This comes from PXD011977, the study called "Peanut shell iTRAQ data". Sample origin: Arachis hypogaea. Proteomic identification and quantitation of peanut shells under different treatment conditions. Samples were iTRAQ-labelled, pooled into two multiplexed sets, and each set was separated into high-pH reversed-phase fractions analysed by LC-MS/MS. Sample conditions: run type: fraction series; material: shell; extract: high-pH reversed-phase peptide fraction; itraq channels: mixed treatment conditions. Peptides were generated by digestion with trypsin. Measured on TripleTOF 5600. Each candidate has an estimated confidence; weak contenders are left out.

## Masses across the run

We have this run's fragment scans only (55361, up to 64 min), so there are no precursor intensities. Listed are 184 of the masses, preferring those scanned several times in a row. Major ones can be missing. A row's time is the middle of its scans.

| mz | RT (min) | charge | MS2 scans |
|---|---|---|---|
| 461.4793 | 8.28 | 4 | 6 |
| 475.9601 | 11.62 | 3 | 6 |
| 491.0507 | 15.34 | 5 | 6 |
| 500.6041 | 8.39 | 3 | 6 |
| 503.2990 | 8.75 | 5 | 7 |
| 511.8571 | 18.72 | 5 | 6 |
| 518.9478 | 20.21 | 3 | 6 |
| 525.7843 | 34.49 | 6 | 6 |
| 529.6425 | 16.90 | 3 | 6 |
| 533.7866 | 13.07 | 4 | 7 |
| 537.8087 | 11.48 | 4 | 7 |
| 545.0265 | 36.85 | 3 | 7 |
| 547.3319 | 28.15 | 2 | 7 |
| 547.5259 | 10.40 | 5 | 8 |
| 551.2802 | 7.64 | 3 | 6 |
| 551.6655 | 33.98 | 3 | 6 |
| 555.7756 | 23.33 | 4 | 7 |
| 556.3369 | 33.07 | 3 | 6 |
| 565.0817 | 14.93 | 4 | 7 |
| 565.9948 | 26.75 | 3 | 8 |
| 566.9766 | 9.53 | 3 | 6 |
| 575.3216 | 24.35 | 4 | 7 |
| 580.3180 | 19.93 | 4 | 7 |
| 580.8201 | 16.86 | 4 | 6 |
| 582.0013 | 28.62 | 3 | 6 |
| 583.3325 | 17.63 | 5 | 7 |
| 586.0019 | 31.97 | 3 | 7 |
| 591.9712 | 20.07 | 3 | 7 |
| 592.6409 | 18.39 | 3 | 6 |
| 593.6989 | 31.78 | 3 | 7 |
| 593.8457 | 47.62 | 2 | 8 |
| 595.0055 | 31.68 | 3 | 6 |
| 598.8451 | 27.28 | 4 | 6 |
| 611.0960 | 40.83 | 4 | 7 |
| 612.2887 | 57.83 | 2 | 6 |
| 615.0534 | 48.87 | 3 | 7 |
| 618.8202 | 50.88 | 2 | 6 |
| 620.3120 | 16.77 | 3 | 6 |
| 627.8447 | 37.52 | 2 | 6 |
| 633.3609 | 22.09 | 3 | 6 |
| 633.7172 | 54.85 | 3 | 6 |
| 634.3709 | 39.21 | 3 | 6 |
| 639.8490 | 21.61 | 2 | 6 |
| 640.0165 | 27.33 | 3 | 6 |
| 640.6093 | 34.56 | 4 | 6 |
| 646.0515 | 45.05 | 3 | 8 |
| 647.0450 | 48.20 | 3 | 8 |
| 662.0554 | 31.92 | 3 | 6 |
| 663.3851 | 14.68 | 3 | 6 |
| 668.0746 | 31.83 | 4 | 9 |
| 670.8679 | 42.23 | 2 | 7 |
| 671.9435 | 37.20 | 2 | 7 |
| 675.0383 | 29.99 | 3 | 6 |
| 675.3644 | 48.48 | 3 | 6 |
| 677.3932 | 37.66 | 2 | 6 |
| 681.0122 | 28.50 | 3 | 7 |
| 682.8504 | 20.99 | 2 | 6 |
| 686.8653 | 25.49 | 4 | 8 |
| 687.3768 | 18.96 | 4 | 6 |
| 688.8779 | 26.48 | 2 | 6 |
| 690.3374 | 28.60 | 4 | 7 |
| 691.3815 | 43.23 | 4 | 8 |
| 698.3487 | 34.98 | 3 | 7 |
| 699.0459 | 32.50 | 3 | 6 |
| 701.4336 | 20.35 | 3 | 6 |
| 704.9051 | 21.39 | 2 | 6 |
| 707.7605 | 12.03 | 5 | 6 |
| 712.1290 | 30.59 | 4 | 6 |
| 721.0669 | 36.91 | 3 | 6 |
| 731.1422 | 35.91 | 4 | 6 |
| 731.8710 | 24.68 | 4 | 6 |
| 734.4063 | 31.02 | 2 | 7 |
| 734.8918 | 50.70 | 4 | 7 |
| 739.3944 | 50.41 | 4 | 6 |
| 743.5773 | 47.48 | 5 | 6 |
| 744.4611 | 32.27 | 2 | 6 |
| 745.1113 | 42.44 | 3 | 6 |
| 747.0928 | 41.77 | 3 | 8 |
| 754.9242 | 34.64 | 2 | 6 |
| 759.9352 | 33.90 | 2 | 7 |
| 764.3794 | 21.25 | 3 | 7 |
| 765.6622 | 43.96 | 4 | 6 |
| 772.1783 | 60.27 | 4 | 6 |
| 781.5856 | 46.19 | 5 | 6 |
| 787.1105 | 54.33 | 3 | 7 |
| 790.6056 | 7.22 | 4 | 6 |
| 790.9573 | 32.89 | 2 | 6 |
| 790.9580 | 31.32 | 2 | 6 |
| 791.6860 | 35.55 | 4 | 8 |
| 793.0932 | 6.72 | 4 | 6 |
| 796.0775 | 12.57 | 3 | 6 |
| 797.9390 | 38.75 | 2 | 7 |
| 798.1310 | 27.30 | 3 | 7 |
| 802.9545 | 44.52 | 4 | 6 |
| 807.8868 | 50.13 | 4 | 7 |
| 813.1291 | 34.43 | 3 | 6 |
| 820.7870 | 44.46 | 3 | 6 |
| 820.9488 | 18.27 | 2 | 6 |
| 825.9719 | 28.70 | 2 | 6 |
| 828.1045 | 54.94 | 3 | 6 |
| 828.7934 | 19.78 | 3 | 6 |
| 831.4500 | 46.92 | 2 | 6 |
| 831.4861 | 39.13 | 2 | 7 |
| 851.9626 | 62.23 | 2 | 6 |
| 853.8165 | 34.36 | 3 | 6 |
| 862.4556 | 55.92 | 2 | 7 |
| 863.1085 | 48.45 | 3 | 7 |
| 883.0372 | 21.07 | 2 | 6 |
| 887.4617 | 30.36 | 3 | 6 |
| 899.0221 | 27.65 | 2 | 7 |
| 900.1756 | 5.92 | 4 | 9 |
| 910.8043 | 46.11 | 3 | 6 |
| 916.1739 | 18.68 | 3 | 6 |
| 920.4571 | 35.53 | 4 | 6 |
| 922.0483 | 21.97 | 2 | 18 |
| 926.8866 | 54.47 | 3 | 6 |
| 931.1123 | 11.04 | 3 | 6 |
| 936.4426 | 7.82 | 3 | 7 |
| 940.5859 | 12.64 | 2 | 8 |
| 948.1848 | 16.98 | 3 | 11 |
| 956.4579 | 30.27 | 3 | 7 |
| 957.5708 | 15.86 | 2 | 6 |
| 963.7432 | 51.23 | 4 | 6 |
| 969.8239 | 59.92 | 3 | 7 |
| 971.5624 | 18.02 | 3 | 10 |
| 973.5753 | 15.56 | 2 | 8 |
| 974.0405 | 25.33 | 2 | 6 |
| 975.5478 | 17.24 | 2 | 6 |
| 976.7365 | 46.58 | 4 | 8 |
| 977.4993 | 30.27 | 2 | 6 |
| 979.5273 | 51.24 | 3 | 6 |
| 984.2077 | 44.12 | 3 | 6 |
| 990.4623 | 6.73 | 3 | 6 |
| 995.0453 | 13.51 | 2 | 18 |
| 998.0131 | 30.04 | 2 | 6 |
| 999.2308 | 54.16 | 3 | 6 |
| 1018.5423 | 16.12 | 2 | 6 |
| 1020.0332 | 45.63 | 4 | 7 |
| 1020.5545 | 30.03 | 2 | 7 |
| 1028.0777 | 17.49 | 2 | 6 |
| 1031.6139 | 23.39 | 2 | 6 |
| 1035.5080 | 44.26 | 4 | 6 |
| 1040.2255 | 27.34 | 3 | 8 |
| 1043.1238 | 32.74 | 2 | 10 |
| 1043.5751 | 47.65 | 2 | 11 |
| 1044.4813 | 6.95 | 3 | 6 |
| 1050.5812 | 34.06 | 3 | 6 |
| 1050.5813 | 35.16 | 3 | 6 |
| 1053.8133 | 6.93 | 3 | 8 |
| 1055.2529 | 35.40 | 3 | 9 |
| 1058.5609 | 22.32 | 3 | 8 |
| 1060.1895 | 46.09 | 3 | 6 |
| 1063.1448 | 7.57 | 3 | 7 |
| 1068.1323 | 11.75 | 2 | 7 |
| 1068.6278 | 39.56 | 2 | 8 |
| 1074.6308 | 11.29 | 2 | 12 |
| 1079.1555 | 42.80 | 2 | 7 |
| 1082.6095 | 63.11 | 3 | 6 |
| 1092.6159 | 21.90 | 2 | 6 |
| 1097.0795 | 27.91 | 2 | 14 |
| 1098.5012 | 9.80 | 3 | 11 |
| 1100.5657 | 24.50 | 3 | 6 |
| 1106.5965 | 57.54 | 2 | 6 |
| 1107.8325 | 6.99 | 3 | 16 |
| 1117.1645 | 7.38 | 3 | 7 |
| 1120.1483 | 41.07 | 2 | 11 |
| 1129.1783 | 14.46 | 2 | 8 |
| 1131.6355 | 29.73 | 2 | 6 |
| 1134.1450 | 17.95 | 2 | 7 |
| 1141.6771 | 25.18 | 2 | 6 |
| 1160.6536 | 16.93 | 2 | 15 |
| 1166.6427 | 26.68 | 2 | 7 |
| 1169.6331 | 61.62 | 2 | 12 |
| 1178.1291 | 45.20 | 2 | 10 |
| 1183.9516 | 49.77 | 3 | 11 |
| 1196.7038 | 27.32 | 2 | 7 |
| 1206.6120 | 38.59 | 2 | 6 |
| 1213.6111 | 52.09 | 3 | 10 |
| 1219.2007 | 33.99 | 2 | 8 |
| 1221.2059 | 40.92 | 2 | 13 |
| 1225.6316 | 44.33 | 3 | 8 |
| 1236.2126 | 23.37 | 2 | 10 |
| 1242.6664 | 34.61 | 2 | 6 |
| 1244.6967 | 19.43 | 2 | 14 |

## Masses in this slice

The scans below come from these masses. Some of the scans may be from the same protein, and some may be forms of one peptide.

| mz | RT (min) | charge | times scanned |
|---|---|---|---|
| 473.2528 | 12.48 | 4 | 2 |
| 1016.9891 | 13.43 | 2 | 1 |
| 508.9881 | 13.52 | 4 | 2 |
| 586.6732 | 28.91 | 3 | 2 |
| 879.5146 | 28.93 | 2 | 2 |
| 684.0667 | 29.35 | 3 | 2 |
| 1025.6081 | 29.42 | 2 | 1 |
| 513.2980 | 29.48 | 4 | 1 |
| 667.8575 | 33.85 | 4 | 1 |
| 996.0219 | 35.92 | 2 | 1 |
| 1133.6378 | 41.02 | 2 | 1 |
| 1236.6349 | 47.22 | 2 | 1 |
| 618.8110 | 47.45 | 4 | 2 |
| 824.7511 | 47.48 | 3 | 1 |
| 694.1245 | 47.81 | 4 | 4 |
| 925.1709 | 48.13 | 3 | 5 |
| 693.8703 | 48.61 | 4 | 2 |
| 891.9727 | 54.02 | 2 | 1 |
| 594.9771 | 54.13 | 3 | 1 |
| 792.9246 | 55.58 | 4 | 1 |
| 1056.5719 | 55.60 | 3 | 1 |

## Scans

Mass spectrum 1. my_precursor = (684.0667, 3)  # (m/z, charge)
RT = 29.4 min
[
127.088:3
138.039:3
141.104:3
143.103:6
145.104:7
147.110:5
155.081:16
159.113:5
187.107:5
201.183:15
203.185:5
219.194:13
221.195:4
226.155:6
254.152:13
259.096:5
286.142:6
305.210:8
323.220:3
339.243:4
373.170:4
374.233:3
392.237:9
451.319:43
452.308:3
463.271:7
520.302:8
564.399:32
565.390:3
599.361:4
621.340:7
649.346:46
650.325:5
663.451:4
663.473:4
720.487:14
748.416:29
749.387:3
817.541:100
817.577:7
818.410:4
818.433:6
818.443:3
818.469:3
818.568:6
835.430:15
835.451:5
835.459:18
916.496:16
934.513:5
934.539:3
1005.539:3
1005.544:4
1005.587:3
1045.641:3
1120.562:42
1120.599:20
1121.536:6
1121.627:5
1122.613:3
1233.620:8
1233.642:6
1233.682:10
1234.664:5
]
Sequences that fit: {"(itraq8)-SAGEVSVADLPGVLK(itraq8)": "very strong"}
Protein: Ubiquitin-like 1-activating enzyme E1A (Ahy_A06g027398, A0A445CNJ3)
Assignments: 451.319 = y_1 | 564.399 = y_2 | 663.473 = y_3 | 720.487 = y_4 | 817.541 = y_5 | 1045.641 = y_7 | 520.302 = b_3 | 649.346 = b_4 | 748.416 = b_5 | 835.451 = b_6 | 934.513 = b_7 | 1005.544 = b_8 | 1120.562 = b_9 | 1233.682 = b_10 | 916.496 = b_7-H2O | 155.081 = int PG | 159.113 = int VS-CO | 187.107 = int VS | 286.142 = int GEV | 373.170 = int GEVS | 305.210 = cleaved tag

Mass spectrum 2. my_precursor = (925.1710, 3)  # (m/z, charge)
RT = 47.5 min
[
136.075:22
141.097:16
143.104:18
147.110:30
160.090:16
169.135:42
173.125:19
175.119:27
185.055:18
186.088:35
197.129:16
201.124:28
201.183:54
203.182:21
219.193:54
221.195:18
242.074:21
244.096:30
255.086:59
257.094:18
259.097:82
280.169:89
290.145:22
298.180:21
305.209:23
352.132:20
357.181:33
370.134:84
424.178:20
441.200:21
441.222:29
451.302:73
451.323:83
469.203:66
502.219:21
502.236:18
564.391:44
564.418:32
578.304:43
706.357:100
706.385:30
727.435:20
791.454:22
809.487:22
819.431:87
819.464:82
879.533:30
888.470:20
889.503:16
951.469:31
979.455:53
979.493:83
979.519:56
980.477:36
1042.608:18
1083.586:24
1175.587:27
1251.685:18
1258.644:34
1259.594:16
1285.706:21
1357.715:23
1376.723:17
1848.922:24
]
Sequences that fit: {"(itraq8)-TGN(deam)QIC(cam)PVTVLQDYSEVIK(itraq8)": "strong"}
Protein: Uncharacterized protein (Ahy_A05g023774, A0A445D4G8)
Assignments: 451.323 = y_1 | 564.391 = y_2 | 879.533 = y_5 | 1042.608 = y_6 | 1285.706 = y_8 | 578.304 = b_3 | 706.357 = b_4 | 819.464 = b_5 | 979.493 = b_6 | 1175.587 = b_8 | 889.503 = y_13-NH3²⁺ | 1258.644 = b_9-H2O | 1357.715 = b_10-H2O | 791.454 = a_5 | 136.075 = imm Y | 305.209 = cleaved tag

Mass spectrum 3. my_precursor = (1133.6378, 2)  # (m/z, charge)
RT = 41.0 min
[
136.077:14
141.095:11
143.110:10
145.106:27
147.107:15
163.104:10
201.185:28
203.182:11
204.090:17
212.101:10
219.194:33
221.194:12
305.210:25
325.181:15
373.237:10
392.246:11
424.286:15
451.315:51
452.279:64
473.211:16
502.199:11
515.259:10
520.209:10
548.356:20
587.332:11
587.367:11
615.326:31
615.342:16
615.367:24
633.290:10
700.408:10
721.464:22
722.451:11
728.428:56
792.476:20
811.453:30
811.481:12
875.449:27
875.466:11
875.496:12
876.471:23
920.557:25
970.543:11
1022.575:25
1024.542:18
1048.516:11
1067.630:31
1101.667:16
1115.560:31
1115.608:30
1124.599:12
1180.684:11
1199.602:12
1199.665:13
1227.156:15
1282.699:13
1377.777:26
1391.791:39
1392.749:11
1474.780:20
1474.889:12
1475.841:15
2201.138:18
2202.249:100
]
Sequences that fit: {"(itraq8)-FYIM(ox)PNIFGAAGGGVK(itraq8)": "very strong"}
Protein: Uncharacterized protein (Ahy_A05g023774, A0A445D4G8)
Assignments: 451.315 = y_1 | 721.464 = y_5 | 792.476 = y_6 | 920.557 = y_8 | 1067.630 = y_9 | 1180.684 = y_10 | 1391.791 = y_12 | 452.279 = b_1 | 615.342 = b_2 | 728.428 = b_3 | 875.466 = b_4 | 1199.665 = b_7 | 1474.780 = b_10 | 424.286 = a_1 | 136.077 = imm Y | 305.210 = cleaved tag

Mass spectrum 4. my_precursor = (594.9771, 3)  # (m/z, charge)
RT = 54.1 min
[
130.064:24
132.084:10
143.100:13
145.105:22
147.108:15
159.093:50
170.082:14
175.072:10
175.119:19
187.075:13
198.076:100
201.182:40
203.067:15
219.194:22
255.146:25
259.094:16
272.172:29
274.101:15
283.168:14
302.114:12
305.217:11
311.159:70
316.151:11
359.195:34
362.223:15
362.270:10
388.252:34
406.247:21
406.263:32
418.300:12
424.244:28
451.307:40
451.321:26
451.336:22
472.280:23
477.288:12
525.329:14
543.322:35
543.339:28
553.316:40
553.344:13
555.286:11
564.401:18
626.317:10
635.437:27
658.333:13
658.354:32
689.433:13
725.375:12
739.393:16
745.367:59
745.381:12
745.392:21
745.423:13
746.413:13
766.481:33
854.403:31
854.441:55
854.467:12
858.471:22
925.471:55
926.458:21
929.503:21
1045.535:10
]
Sequences that fit: {"(itraq8)-TFWDALSDAISPR": "very strong"}
Protein: Chalcone-flavonone isomerase family protein (Ahy_B08g091933, A0A444Y2X5)
Assignments: 175.119 = y_1 | 272.172 = y_2 | 472.280 = y_4 | 543.322 = y_5 | 658.354 = y_6 | 745.381 = y_7 | 858.471 = y_8 | 929.503 = y_9 | 406.263 = b_1 | 739.393 = b_3 | 854.441 = b_4 | 925.471 = b_5 | 255.146 = y_2-NH3 | 525.329 = a_2 | 274.101 = int SDA | 316.151 = int LSD | 159.093 = imm W

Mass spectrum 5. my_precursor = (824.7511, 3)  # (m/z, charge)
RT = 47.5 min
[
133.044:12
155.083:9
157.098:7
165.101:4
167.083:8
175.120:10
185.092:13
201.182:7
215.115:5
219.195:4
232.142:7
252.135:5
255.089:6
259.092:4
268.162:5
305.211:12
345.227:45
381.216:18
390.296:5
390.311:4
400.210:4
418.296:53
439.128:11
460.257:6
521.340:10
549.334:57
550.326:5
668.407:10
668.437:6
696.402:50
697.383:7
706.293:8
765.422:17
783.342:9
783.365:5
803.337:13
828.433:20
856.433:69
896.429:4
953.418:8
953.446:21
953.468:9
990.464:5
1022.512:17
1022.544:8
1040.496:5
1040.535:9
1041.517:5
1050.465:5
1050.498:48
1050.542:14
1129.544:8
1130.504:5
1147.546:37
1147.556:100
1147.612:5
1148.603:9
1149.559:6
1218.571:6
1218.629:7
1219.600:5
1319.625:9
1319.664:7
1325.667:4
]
Sequences that fit: {"(itraq8)-LMFC(cam)PSITAPPGLC(cam)YDIGR": "very strong"}
Protein: Uncharacterized protein (Ahy_A05g023774, A0A445D4G8)
Assignments: 175.120 = y_1 | 232.142 = y_2 | 345.227 = y_3 | 460.257 = y_4 | 783.342 = y_6 | 896.429 = y_7 | 953.446 = y_8 | 1050.498 = y_9 | 1147.556 = y_10 | 1218.571 = y_11 | 1319.625 = y_12 | 418.296 = b_1 | 549.334 = b_2 | 696.402 = b_3 | 856.433 = b_4 | 1040.535 = b_6 | 1325.667 = b_9 | 215.115 = y_2-NH3 | 1129.544 = y_10-H2O | 1022.512 = b_6-H2O | 390.296 = a_1 | 521.340 = a_2 | 668.407 = a_3 | 828.433 = a_4 | 157.098 = int PS-CO | 185.092 = int PS | 252.135 = int PPG | 268.162 = int PGL | 439.128 = int C(cam)YD | 133.044 = imm C(cam) | 305.211 = cleaved tag

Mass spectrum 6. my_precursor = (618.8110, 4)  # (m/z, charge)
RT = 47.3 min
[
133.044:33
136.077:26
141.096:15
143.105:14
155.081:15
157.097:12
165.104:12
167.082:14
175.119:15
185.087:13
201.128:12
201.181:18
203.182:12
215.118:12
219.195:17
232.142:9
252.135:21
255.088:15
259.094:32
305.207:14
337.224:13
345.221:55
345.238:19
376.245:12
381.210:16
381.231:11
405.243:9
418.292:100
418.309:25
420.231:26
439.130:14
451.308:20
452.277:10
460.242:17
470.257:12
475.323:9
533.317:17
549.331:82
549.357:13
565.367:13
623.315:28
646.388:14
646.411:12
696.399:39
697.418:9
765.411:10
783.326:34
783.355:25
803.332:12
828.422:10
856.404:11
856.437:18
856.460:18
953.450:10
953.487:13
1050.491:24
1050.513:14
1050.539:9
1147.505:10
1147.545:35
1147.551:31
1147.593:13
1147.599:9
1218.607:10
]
The same neutral mass as scan 5, in a different charge state and at about the same time. Recurring here: scan 5's b_4, y_1, y_2, y_3, y_6, y_8, y_9 and y_10.
Sequences that fit: {"(itraq8)-LMFC(cam)PSITAPPGLC(cam)YDIGR": "very strong"}
Protein: Uncharacterized protein (Ahy_A05g023774, A0A445D4G8)
Assignments: 175.119 = y_1 | 232.142 = y_2 | 345.221 = y_3 | 623.315 = y_5 | 783.355 = y_6 | 953.450 = y_8 | 1050.513 = y_9 | 1147.551 = y_10 | 1218.607 = y_11 | 418.292 = b_1 | 549.331 = b_2 | 696.399 = b_3 | 856.437 = b_4 | 953.487 = b_5 | 215.118 = y_2-NH3 | 252.135 = int PPG | 439.130 = int C(cam)YD | 470.257 = int PSITA | 133.044 = imm C(cam) | 136.077 = imm Y

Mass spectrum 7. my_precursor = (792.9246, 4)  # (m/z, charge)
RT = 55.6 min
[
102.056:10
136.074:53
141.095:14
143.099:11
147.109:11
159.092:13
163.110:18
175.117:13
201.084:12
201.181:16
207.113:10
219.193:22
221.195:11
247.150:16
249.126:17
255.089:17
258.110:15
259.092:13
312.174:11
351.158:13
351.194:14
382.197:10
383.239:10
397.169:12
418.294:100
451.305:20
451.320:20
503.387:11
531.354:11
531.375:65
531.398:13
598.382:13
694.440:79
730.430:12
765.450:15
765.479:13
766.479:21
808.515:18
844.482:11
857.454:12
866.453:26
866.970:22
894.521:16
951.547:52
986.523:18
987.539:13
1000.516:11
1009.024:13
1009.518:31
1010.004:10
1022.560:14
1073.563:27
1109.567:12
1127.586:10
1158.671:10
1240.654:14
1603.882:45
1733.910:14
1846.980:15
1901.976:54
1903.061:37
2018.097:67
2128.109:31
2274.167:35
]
Sequences that fit: {"(itraq8)-LIYAEGAEN(deam)GLEFTIVRPFNWIGPR at M+1": "strong"}
Protein: UDP-glucuronate decarboxylase (Ahy_A08g039409, A0A445BW80)
Assignments: 175.117 = y_1 | 986.523 = y_8 | 866.453 = y_14²⁺ | 1009.024 = y_17²⁺ | 1073.563 = y_18²⁺ | 2274.167 = y_20 | 418.294 = b_1 | 531.375 = b_2 | 694.440 = b_3 | 765.479 = b_4 | 894.521 = b_5 | 951.547 = b_6 | 857.454 = y_14-H2O²⁺ | 1000.516 = y_17-NH3²⁺ | 2128.109 = y_18-H2O | 503.387 = a_2 | 258.110 = int AEG | 136.074 = imm Y | 159.092 = imm W | 766.479 = b_4 iso1 | 1009.518 = y_17²⁺ iso1

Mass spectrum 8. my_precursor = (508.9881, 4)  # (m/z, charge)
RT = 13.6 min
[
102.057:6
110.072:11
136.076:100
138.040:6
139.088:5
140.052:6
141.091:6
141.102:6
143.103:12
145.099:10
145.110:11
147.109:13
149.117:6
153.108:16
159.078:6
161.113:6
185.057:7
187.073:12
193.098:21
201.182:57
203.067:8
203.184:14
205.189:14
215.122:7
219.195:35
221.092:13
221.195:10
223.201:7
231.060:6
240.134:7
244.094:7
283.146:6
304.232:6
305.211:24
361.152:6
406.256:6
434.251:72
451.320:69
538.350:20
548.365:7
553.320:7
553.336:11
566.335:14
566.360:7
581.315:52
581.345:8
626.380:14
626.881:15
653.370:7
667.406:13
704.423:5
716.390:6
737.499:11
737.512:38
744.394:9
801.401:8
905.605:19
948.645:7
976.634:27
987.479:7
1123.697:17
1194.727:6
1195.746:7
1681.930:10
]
Sequences that fit: {"(itraq8)-EFYGEGYDDSDK(itraq8)": "very strong"}
Protein: UDP-glucuronate decarboxylase (Ahy_A08g039409, A0A445BW80)
Assignments: 451.320 = y_1 | 566.335 = y_2 | 653.370 = y_3 | 434.251 = b_1 | 581.315 = b_2 | 744.394 = b_3 | 801.401 = b_4 | 987.479 = b_6 | 406.256 = a_1 | 553.336 = a_2 | 716.390 = a_3 | 136.076 = imm Y | 305.211 = cleaved tag

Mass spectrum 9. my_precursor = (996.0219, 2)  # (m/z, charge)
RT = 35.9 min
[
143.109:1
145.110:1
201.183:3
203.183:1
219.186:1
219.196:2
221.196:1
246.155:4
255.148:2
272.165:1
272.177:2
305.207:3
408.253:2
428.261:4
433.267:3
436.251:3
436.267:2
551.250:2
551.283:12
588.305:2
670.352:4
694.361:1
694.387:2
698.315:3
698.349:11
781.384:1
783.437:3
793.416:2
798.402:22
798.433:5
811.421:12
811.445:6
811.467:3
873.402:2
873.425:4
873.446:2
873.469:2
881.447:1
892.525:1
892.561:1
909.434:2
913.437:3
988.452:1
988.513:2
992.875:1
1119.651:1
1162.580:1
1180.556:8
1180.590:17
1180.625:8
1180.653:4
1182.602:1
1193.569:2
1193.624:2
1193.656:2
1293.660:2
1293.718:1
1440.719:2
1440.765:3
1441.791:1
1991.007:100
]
Sequences that fit: {"(itraq8)-MDFIPGIDGPSEGVPR": "very strong"}
Protein: UDP-glucuronate decarboxylase (Ahy_A08g039409, A0A445BW80)
Assignments: 272.177 = y_2 | 428.261 = y_4 | 798.402 = y_8 | 913.437 = y_9 | 1180.590 = y_12 | 1293.660 = y_13 | 1440.765 = y_14 | 436.251 = b_1 | 551.283 = b_2 | 698.349 = b_3 | 811.421 = b_4 | 1193.624 = b_8 | 255.148 = y_2-NH3 | 781.384 = y_8-NH3 | 1162.580 = y_12-H2O | 793.416 = b_4-H2O | 408.253 = a_1 | 670.352 = a_3 | 783.437 = a_4 | 1991.007 = precursor

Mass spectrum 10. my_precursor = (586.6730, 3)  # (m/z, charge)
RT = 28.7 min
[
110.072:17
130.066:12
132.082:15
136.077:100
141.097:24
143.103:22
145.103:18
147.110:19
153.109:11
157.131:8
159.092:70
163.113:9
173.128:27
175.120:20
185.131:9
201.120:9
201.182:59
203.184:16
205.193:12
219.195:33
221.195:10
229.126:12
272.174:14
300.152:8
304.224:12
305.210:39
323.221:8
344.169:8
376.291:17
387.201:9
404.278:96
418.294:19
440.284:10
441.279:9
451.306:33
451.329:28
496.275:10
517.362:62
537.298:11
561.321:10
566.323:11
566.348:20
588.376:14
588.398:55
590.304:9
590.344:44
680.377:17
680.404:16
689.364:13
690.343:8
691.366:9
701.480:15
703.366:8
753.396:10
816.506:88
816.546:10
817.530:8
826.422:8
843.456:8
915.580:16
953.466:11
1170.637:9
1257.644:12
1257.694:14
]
Sequences that fit: {"(itraq8)-VLALDVYNDK(itraq8)": "very strong"}
Protein: UDP-glucuronate decarboxylase (Ahy_A08g039409, A0A445BW80)
Assignments: 566.348 = y_2 | 680.377 = y_3 | 843.456 = y_4 | 1170.637 = y_7 | 404.278 = b_1 | 517.362 = b_2 | 588.398 = b_3 | 701.480 = b_4 | 816.506 = b_5 | 915.580 = b_6 | 826.422 = y_4-NH3 | 376.291 = a_1 | 300.152 = int ALD | 136.077 = imm Y | 305.210 = cleaved tag

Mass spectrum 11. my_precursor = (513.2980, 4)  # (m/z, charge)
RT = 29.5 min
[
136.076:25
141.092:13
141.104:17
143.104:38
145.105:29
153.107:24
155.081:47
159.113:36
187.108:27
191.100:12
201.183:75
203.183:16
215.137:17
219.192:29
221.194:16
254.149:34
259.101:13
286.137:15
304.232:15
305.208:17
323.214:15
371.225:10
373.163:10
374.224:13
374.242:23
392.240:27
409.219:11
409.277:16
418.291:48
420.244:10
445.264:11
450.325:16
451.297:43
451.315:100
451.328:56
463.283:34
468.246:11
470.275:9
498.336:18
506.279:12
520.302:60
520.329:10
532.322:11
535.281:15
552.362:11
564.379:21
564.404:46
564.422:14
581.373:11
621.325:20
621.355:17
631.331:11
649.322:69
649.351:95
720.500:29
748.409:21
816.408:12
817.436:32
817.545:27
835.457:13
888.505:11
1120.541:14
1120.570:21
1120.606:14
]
Same neutral mass as scan 1, in a different charge state and at about the same time. Shared peaks include that scan's b_4, b_5, b_6, b_9, y_1, y_2, y_4 and y_5.
Sequences that fit: {"(itraq8)-SAGEVSVADLPGVLK(itraq8)": "very strong"}
Protein: Ubiquitin-like 1-activating enzyme E1A (Ahy_A06g027398, A0A445CNJ3)
Assignments: 451.315 = y_1 | 564.404 = y_2 | 720.500 = y_4 | 817.545 = y_5 | 409.277 = y_5²⁺ | 392.240 = b_1 | 463.283 = b_2 | 520.302 = b_3 | 649.351 = b_4 | 748.409 = b_5 | 835.457 = b_6 | 1120.570 = b_9 | 445.264 = b_2-H2O | 631.331 = b_4-H2O | 817.436 = b_6-H2O | 621.355 = a_4 | 254.149 = int PGV

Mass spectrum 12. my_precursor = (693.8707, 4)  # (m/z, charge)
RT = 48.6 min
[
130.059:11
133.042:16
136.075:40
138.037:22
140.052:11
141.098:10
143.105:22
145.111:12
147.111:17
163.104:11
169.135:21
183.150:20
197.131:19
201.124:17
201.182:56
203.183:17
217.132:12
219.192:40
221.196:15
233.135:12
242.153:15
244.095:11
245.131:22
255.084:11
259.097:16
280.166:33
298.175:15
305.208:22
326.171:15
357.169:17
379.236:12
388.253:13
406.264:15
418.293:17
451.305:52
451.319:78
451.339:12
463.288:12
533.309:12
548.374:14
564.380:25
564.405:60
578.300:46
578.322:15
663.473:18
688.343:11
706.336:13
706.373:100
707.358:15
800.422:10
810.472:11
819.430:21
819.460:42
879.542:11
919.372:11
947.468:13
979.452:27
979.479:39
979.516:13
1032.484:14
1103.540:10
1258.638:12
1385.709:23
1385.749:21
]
Against scan 2, this peptide measures about 1.04 Da lighter. Shared peaks include that scan's y_1, y_2 and y_5.
Sequences that fit: {"(itraq8)-TGNQIC(cam)PVTVLQDYSEVIK(itraq8)": "strong"}
Protein: Uncharacterized protein (Ahy_A05g023774, A0A445D4G8)
Assignments: 451.319 = y_1 | 564.405 = y_2 | 663.473 = y_3 | 879.542 = y_5 | 406.264 = b_1 | 463.288 = b_2 | 388.253 = y_4-NH3²⁺ | 1258.638 = b_9-NH3 | 133.042 = imm C(cam) | 136.075 = imm Y

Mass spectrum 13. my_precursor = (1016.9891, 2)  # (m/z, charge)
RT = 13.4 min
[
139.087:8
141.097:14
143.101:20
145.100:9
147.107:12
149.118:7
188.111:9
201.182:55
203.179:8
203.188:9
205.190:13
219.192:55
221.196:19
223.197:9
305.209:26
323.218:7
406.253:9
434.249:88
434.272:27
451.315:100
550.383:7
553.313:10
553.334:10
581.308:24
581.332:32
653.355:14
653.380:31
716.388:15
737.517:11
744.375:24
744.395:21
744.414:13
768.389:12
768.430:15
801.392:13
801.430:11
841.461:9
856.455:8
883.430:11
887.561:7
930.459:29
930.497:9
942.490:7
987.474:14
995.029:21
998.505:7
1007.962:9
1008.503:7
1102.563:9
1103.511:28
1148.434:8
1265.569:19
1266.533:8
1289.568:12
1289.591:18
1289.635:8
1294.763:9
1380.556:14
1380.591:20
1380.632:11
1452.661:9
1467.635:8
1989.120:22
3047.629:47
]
The same neutral mass as scan 8, at another charge and at about the same time. The peaks in common include that scan's b_1, b_3, b_6, y_1 and y_3.
Sequences that fit: {"(itraq8)-EFYGEGYDDSDK(itraq8)": "very strong"}
Protein: UDP-glucuronate decarboxylase (Ahy_A08g039409, A0A445BW80)
Assignments: 451.315 = y_1 | 653.380 = y_3 | 768.389 = y_4 | 883.430 = y_5 | 1103.511 = y_7 | 1289.591 = y_9 | 1452.661 = y_10 | 434.249 = b_1 | 581.332 = b_2 | 744.395 = b_3 | 930.459 = b_5 | 987.474 = b_6 | 1265.569 = b_8 | 1380.591 = b_9 | 1467.635 = b_10 | 406.253 = a_1 | 553.334 = a_2 | 716.388 = a_3 | 1007.962 = precursor-H2O²⁺

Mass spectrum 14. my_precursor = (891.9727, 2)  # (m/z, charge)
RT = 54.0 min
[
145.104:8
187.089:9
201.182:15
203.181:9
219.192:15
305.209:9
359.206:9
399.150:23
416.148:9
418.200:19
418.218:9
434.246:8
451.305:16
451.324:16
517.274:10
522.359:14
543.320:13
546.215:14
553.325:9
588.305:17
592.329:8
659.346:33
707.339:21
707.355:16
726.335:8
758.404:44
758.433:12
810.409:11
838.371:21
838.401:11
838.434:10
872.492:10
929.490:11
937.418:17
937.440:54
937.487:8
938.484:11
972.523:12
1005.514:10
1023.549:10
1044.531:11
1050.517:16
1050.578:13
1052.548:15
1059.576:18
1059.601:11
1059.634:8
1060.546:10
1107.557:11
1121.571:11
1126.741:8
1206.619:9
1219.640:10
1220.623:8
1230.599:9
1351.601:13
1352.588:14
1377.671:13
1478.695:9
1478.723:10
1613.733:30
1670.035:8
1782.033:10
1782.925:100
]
Sequences that fit: {"(itraq8)-TFWDALSDAISPR": "strong"}
Protein: Chalcone-flavonone isomerase family protein (Ahy_B08g091933, A0A444Y2X5)
Assignments: 359.206 = y_3 | 543.320 = y_5 | 929.490 = y_9 | 1044.531 = y_10 | 1230.599 = y_11 | 1377.671 = y_12 | 553.325 = b_2 | 1107.557 = b_7-H2O | 1782.925 = precursor | 305.209 = cleaved tag

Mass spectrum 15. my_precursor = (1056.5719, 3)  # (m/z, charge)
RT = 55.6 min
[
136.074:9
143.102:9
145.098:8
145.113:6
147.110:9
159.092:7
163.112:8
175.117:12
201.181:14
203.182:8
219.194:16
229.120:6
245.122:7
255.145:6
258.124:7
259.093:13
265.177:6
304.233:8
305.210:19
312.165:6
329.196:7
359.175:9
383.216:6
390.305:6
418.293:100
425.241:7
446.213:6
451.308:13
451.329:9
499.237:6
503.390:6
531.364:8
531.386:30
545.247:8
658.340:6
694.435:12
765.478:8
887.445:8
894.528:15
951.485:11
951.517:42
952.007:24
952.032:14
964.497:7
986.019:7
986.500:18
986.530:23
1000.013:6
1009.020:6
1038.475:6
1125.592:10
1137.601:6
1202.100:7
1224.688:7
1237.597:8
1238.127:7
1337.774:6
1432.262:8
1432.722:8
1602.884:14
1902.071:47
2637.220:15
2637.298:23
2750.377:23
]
Sequences that fit: {"(itraq8)-LIYAEGAEN(deam)GLEFTIVRPFNWIGPR": "strong"}
Protein: UDP-glucuronate decarboxylase (Ahy_A08g039409, A0A445BW80)
Assignments: 175.117 = y_1 | 329.196 = y_3 | 986.530 = y_8 | 1602.884 = y_13 | 1902.071 = y_16 | 951.517 = y_16²⁺ | 1009.020 = y_17²⁺ | 1137.601 = y_20²⁺ | 1202.100 = y_21²⁺ | 2637.298 = y_23 | 2750.377 = y_24 | 418.293 = b_1 | 531.386 = b_2 | 694.435 = b_3 | 765.478 = b_4 | 894.528 = b_5 | 255.145 = y_2-NH3 | 312.165 = y_3-NH3 | 1125.592 = y_9-NH3 | 1337.774 = y_11-NH3 | 1000.013 = y_17-H2O²⁺ | 390.305 = a_1 | 503.390 = a_2 | 545.247 = int PFNW | 136.074 = imm Y | 159.092 = imm W | 305.210 = cleaved tag

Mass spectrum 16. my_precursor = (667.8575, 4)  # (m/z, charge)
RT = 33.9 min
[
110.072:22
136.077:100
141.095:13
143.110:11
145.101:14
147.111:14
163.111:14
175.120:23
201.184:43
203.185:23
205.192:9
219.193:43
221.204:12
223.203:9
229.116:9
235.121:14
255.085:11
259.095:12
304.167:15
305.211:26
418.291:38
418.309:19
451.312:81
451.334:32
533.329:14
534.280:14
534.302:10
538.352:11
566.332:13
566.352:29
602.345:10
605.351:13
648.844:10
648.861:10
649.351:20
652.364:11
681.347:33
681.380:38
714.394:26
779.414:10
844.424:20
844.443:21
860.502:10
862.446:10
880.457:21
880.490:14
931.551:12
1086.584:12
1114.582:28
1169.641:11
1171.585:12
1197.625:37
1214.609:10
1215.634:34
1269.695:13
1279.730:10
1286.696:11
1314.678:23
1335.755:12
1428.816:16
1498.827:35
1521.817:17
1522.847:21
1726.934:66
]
Relative to scan 10, this peptide measures about 910.40 Da heavier. The peaks in common include scan 10's y_2. Moved by the same mass: that scan's b_1 to 1314.678 (b_9 here), b_3 to 1498.827 (b_11 here), b_5 to 1726.934 (b_13 here).
Sequences that fit: {"(itraq8)-LMTETPHTVLALDVYNDK(itraq8)": "very strong"}
Protein: UDP-glucuronate decarboxylase (Ahy_A08g039409, A0A445BW80)
Assignments: 451.312 = y_1 | 566.352 = y_2 | 418.291 = b_1 | 779.414 = b_4 | 880.490 = b_5 | 1114.582 = b_7 | 1215.634 = b_8 | 1314.678 = b_9 | 714.394 = b_10²⁺ | 1498.827 = b_11 | 1726.934 = b_13 | 1197.625 = b_8-H2O | 648.844 = b_9-H2O²⁺ | 1086.584 = a_7 | 1286.696 = a_9 | 229.116 = int LD | 110.072 = imm H | 136.077 = imm Y | 305.211 = cleaved tag

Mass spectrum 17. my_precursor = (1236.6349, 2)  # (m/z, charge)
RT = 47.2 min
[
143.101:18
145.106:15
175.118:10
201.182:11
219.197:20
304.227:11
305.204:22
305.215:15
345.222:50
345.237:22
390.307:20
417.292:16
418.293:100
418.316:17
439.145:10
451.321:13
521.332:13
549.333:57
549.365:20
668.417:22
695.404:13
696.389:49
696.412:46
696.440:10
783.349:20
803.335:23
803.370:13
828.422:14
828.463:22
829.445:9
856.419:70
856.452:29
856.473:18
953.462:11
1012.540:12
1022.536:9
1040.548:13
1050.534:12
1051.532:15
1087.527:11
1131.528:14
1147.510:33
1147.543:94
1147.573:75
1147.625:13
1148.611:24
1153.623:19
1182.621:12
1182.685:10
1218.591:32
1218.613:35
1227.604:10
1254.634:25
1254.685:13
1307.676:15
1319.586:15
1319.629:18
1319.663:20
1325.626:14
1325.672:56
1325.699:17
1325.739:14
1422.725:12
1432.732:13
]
The same neutral mass as scan 5, at another charge and at about the same time. Shared peaks include that scan's b_4, y_1, y_3, y_6, y_8, y_10, y_11 and y_12.
Sequences that fit: {"(itraq8)-LMFC(cam)PSITAPPGLC(cam)YDIGR": "very strong"}
Protein: Uncharacterized protein (Ahy_A05g023774, A0A445D4G8)
Assignments: 175.118 = y_1 | 345.222 = y_3 | 783.349 = y_6 | 953.462 = y_8 | 1147.543 = y_10 | 1218.591 = y_11 | 1319.629 = y_12 | 1432.732 = y_13 | 418.293 = b_1 | 549.333 = b_2 | 696.412 = b_3 | 856.452 = b_4 | 1153.623 = b_7 | 1254.634 = b_8 | 1325.699 = b_9 | 1422.725 = b_10 | 1307.676 = b_9-H2O | 390.307 = a_1 | 668.417 = a_3 | 1227.604 = precursor-H2O²⁺ | 439.145 = int MFC(cam)

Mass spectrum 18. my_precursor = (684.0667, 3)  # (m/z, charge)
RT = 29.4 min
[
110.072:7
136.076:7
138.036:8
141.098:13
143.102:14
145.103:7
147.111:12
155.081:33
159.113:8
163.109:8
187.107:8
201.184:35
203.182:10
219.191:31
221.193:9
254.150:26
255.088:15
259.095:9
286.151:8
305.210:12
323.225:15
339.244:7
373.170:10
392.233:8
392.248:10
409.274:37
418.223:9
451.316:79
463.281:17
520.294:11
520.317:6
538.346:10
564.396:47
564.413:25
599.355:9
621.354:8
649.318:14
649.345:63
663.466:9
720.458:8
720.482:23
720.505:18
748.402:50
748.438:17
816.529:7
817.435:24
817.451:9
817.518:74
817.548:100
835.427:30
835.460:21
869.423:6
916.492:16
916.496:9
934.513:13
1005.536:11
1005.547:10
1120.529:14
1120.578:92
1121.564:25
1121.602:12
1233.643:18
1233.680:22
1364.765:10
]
The same precursor as scan 1 and at about the same time. The peaks in common include that scan's b_8, b_9, b_10, y_1, y_2, y_3, y_4 and y_5.
Sequences that fit: {"(itraq8)-SAGEVSVADLPGVLK(itraq8)": "very strong"}
Protein: Ubiquitin-like 1-activating enzyme E1A (Ahy_A06g027398, A0A445CNJ3)
Assignments: 451.316 = y_1 | 564.396 = y_2 | 663.466 = y_3 | 720.482 = y_4 | 817.548 = y_5 | 409.274 = y_5²⁺ | 392.248 = b_1 | 463.281 = b_2 | 520.294 = b_3 | 649.345 = b_4 | 748.402 = b_5 | 835.460 = b_6 | 934.513 = b_7 | 1005.547 = b_8 | 1120.578 = b_9 | 1233.680 = b_10 | 817.435 = b_6-H2O | 916.496 = b_7-H2O | 155.081 = int PG | 159.113 = int VS-CO | 187.107 = int VS | 254.150 = int PGV | 373.170 = int GEVS | 305.210 = cleaved tag

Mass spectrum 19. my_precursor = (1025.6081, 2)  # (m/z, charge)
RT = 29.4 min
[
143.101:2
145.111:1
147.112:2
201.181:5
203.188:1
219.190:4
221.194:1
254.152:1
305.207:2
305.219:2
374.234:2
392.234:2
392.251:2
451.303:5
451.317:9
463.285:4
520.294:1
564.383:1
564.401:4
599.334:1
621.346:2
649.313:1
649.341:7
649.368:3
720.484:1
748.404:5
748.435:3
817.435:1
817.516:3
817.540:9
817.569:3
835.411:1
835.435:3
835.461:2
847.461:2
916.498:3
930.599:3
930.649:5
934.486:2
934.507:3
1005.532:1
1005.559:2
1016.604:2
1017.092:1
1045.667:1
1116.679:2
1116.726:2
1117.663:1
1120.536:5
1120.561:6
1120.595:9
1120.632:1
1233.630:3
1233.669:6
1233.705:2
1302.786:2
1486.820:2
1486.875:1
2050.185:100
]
The same neutral mass as scan 1, in a different charge state and at about the same time. Recurring here: that scan's b_6, b_7, b_8, b_10, y_1, y_2, y_4 and y_5.
Sequences that fit: {"(itraq8)-SAGEVSVADLPGVLK(itraq8)": "very strong"}
Protein: Ubiquitin-like 1-activating enzyme E1A (Ahy_A06g027398, A0A445CNJ3)
Assignments: 451.317 = y_1 | 564.401 = y_2 | 720.484 = y_4 | 817.540 = y_5 | 1045.667 = y_7 | 1116.679 = y_8 | 1302.786 = y_10 | 392.251 = b_1 | 463.285 = b_2 | 520.294 = b_3 | 649.341 = b_4 | 748.404 = b_5 | 835.435 = b_6 | 934.507 = b_7 | 1005.559 = b_8 | 1120.595 = b_9 | 1233.669 = b_10 | 1486.820 = b_13 | 817.435 = b_6-H2O | 916.498 = b_7-H2O | 621.346 = a_4 | 1016.604 = precursor-H2O²⁺ | 1017.092 = precursor-NH3²⁺ | 2050.185 = precursor

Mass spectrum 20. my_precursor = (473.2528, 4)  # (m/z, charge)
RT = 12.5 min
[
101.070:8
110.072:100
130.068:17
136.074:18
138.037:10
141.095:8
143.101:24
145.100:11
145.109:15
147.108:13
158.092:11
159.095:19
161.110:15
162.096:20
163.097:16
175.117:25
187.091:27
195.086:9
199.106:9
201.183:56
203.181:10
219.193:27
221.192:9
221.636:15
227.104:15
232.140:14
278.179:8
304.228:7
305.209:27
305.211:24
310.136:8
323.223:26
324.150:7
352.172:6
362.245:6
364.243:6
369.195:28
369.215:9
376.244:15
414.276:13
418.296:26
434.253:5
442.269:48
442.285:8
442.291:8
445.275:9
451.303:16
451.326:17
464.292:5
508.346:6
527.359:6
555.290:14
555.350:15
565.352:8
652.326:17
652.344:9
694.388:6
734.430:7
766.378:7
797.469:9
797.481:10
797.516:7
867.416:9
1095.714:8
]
Sequences that fit: {"(itraq8)-HLLEPETNPWHGR": "very strong"}
Protein: UDP-glucuronate decarboxylase (Ahy_A08g039409, A0A445BW80)
Assignments: 175.117 = y_1 | 232.140 = y_2 | 369.195 = y_3 | 652.326 = y_5 | 766.378 = y_6 | 867.416 = y_7 | 442.269 = b_1 | 221.636 = b_1²⁺ | 555.350 = b_2 | 278.179 = b_2²⁺ | 797.481 = b_4 | 158.092 = y_1-NH3 | 352.172 = y_3-NH3 | 414.276 = a_1 | 527.359 = a_2 | 110.072 = imm H | 305.211 = cleaved tag

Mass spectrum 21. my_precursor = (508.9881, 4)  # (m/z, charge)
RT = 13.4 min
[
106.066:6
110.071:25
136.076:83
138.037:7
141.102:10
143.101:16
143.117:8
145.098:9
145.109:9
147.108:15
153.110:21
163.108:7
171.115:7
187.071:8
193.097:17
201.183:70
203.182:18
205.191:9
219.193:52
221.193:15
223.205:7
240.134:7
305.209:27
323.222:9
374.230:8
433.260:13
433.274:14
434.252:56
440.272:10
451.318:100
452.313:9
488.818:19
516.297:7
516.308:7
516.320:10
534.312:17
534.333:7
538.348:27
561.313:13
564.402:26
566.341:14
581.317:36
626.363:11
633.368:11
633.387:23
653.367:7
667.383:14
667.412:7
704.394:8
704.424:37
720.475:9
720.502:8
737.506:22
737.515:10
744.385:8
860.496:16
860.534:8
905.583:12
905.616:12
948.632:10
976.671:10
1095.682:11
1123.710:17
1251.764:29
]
The same precursor as scan 8 and at about the same time. The peaks in common include that scan's b_1, b_2, b_3, y_1, y_2 and y_3.
Sequences that fit: {"(itraq8)-EFYGEGYDDSDK(itraq8)": "very strong"}
Protein: UDP-glucuronate decarboxylase (Ahy_A08g039409, A0A445BW80)
Assignments: 451.318 = y_1 | 566.341 = y_2 | 653.367 = y_3 | 434.252 = b_1 | 581.317 = b_2 | 744.385 = b_3 | 136.076 = imm Y | 305.209 = cleaved tag

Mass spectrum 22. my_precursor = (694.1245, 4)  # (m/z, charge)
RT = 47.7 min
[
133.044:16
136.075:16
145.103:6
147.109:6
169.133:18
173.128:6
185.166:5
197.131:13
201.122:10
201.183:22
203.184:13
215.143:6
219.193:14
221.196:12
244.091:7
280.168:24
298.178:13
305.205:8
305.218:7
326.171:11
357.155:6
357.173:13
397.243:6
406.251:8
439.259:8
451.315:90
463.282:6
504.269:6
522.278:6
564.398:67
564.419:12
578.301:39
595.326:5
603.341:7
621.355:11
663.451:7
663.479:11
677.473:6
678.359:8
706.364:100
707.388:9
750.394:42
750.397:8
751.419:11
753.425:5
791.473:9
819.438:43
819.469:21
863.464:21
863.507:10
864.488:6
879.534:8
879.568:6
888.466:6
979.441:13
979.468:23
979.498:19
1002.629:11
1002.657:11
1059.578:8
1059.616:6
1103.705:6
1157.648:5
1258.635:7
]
The same neutral mass as scan 2, in a different charge state and at about the same time. The peaks in common include scan 2's b_3, b_4, y_1, y_2 and y_5.
Sequences that fit: {"(itraq8)-TGN(deam)QIC(cam)PVTVLQDYSEVIK(itraq8)": "very strong"}
Protein: Uncharacterized protein (Ahy_A05g023774, A0A445D4G8)
Assignments: 451.315 = y_1 | 564.398 = y_2 | 663.479 = y_3 | 879.534 = y_5 | 1157.648 = y_7 | 406.251 = b_1 | 463.282 = b_2 | 578.301 = b_3 | 706.364 = b_4 | 819.438 = b_5 | 979.468 = b_6 | 1258.635 = b_9-H2O | 173.128 = int VT-CO | 201.122 = int VT | 244.091 = int N(deam)Q | 357.155 = int C(cam)PV | 357.173 = int N(deam)QI | 397.243 = int PVTV | 133.044 = imm C(cam) | 136.075 = imm Y

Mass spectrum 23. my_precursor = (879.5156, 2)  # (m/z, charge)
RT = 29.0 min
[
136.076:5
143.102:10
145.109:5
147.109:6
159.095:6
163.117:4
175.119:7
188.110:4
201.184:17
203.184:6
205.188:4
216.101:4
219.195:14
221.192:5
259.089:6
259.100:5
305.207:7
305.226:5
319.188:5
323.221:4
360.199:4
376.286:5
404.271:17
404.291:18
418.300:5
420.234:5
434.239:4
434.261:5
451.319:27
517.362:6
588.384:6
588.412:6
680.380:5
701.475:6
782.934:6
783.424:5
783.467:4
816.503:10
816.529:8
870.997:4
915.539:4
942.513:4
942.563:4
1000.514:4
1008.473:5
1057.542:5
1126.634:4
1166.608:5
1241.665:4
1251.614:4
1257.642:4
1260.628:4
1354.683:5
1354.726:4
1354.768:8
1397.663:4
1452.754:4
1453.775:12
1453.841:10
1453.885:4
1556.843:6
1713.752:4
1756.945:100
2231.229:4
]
Same neutral mass as scan 10, in a different charge state and at about the same time. Recurring here: scan 10's b_1, b_2, b_3, b_4, b_5 and y_3.
Sequences that fit: {"(itraq8)-VLALDVYNDK(itraq8)": "very strong"}
Protein: UDP-glucuronate decarboxylase (Ahy_A08g039409, A0A445BW80)
Assignments: 451.319 = y_1 | 680.380 = y_3 | 942.513 = y_5 | 1057.542 = y_6 | 1241.665 = y_8 | 1354.768 = y_9 | 404.271 = b_1 | 517.362 = b_2 | 588.412 = b_3 | 701.475 = b_4 | 816.503 = b_5 | 376.286 = a_1 | 870.997 = precursor-NH3²⁺ | 136.076 = imm Y

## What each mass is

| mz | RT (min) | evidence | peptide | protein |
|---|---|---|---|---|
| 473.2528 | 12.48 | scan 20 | (itraq8)-HLLEPETNPWHGR | UDP-glucuronate decarboxylase (A0A445BW80) |
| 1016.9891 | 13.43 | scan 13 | (itraq8)-EFYGEGYDDSDK(itraq8) | UDP-glucuronate decarboxylase (A0A445BW80) |
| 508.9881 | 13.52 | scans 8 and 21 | (itraq8)-EFYGEGYDDSDK(itraq8) | UDP-glucuronate decarboxylase (A0A445BW80) |
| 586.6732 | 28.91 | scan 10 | (itraq8)-VLALDVYNDK(itraq8) | UDP-glucuronate decarboxylase (A0A445BW80) |
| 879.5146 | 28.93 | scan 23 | (itraq8)-VLALDVYNDK(itraq8) | UDP-glucuronate decarboxylase (A0A445BW80) |
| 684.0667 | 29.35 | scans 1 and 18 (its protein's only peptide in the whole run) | (itraq8)-SAGEVSVADLPGVLK(itraq8) | Ubiquitin-like 1-activating enzyme E1A (A0A445CNJ3) (rests on one peptide) |
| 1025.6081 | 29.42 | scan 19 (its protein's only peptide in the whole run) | (itraq8)-SAGEVSVADLPGVLK(itraq8) | Ubiquitin-like 1-activating enzyme E1A (A0A445CNJ3) (rests on one peptide) |
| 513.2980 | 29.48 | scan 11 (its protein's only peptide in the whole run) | (itraq8)-SAGEVSVADLPGVLK(itraq8) | Ubiquitin-like 1-activating enzyme E1A (A0A445CNJ3) (rests on one peptide) |
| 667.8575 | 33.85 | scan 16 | (itraq8)-LMTETPHTVLALDVYNDK(itraq8) | UDP-glucuronate decarboxylase (A0A445BW80) |
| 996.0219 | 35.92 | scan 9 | (itraq8)-MDFIPGIDGPSEGVPR | UDP-glucuronate decarboxylase (A0A445BW80) |
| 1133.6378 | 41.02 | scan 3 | (itraq8)-FYIM(ox)PNIFGAAGGGVK(itraq8) | Uncharacterized protein (A0A445D4G8) |
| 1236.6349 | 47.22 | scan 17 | (itraq8)-LMFC(cam)PSITAPPGLC(cam)YDIGR | Uncharacterized protein (A0A445D4G8) |
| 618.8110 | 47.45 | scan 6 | (itraq8)-LMFC(cam)PSITAPPGLC(cam)YDIGR | Uncharacterized protein (A0A445D4G8) |
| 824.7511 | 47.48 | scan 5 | (itraq8)-LMFC(cam)PSITAPPGLC(cam)YDIGR | Uncharacterized protein (A0A445D4G8) |
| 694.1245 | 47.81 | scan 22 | (itraq8)-TGN(deam)QIC(cam)PVTVLQDYSEVIK(itraq8) | Uncharacterized protein (A0A445D4G8) |
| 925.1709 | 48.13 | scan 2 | (itraq8)-TGN(deam)QIC(cam)PVTVLQDYSEVIK(itraq8) | Uncharacterized protein (A0A445D4G8) |
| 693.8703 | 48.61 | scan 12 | (itraq8)-TGNQIC(cam)PVTVLQDYSEVIK(itraq8) | Uncharacterized protein (A0A445D4G8) |
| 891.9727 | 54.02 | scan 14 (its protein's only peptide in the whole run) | (itraq8)-TFWDALSDAISPR | Chalcone-flavonone isomerase family protein (A0A444Y2X5) (rests on one peptide) |
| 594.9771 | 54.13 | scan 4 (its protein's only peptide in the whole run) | (itraq8)-TFWDALSDAISPR | Chalcone-flavonone isomerase family protein (A0A444Y2X5) (rests on one peptide) |
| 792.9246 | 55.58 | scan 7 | (itraq8)-LIYAEGAEN(deam)GLEFTIVRPFNWIGPR at M+1 | UDP-glucuronate decarboxylase (A0A445BW80) |
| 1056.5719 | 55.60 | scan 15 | (itraq8)-LIYAEGAEN(deam)GLEFTIVRPFNWIGPR | UDP-glucuronate decarboxylase (A0A445BW80) |

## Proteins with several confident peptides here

- Scans 2, 3, 5, 6, 12, 17 and 22: 3 peptides of Uncharacterized protein (Ahy_A05g023774, A0A445D4G8). These scans cover residues 39-54, 58-76 and 156-174 of its 209 residues.
- Scans 7, 8, 9, 10, 13, 15, 16, 20, 21 and 23: 6 peptides of UDP-glucuronate decarboxylase (Ahy_A08g039409, A0A445BW80). These scans cover residues 35-52, 55-67, 193-233 and 334-345 of its 394 residues.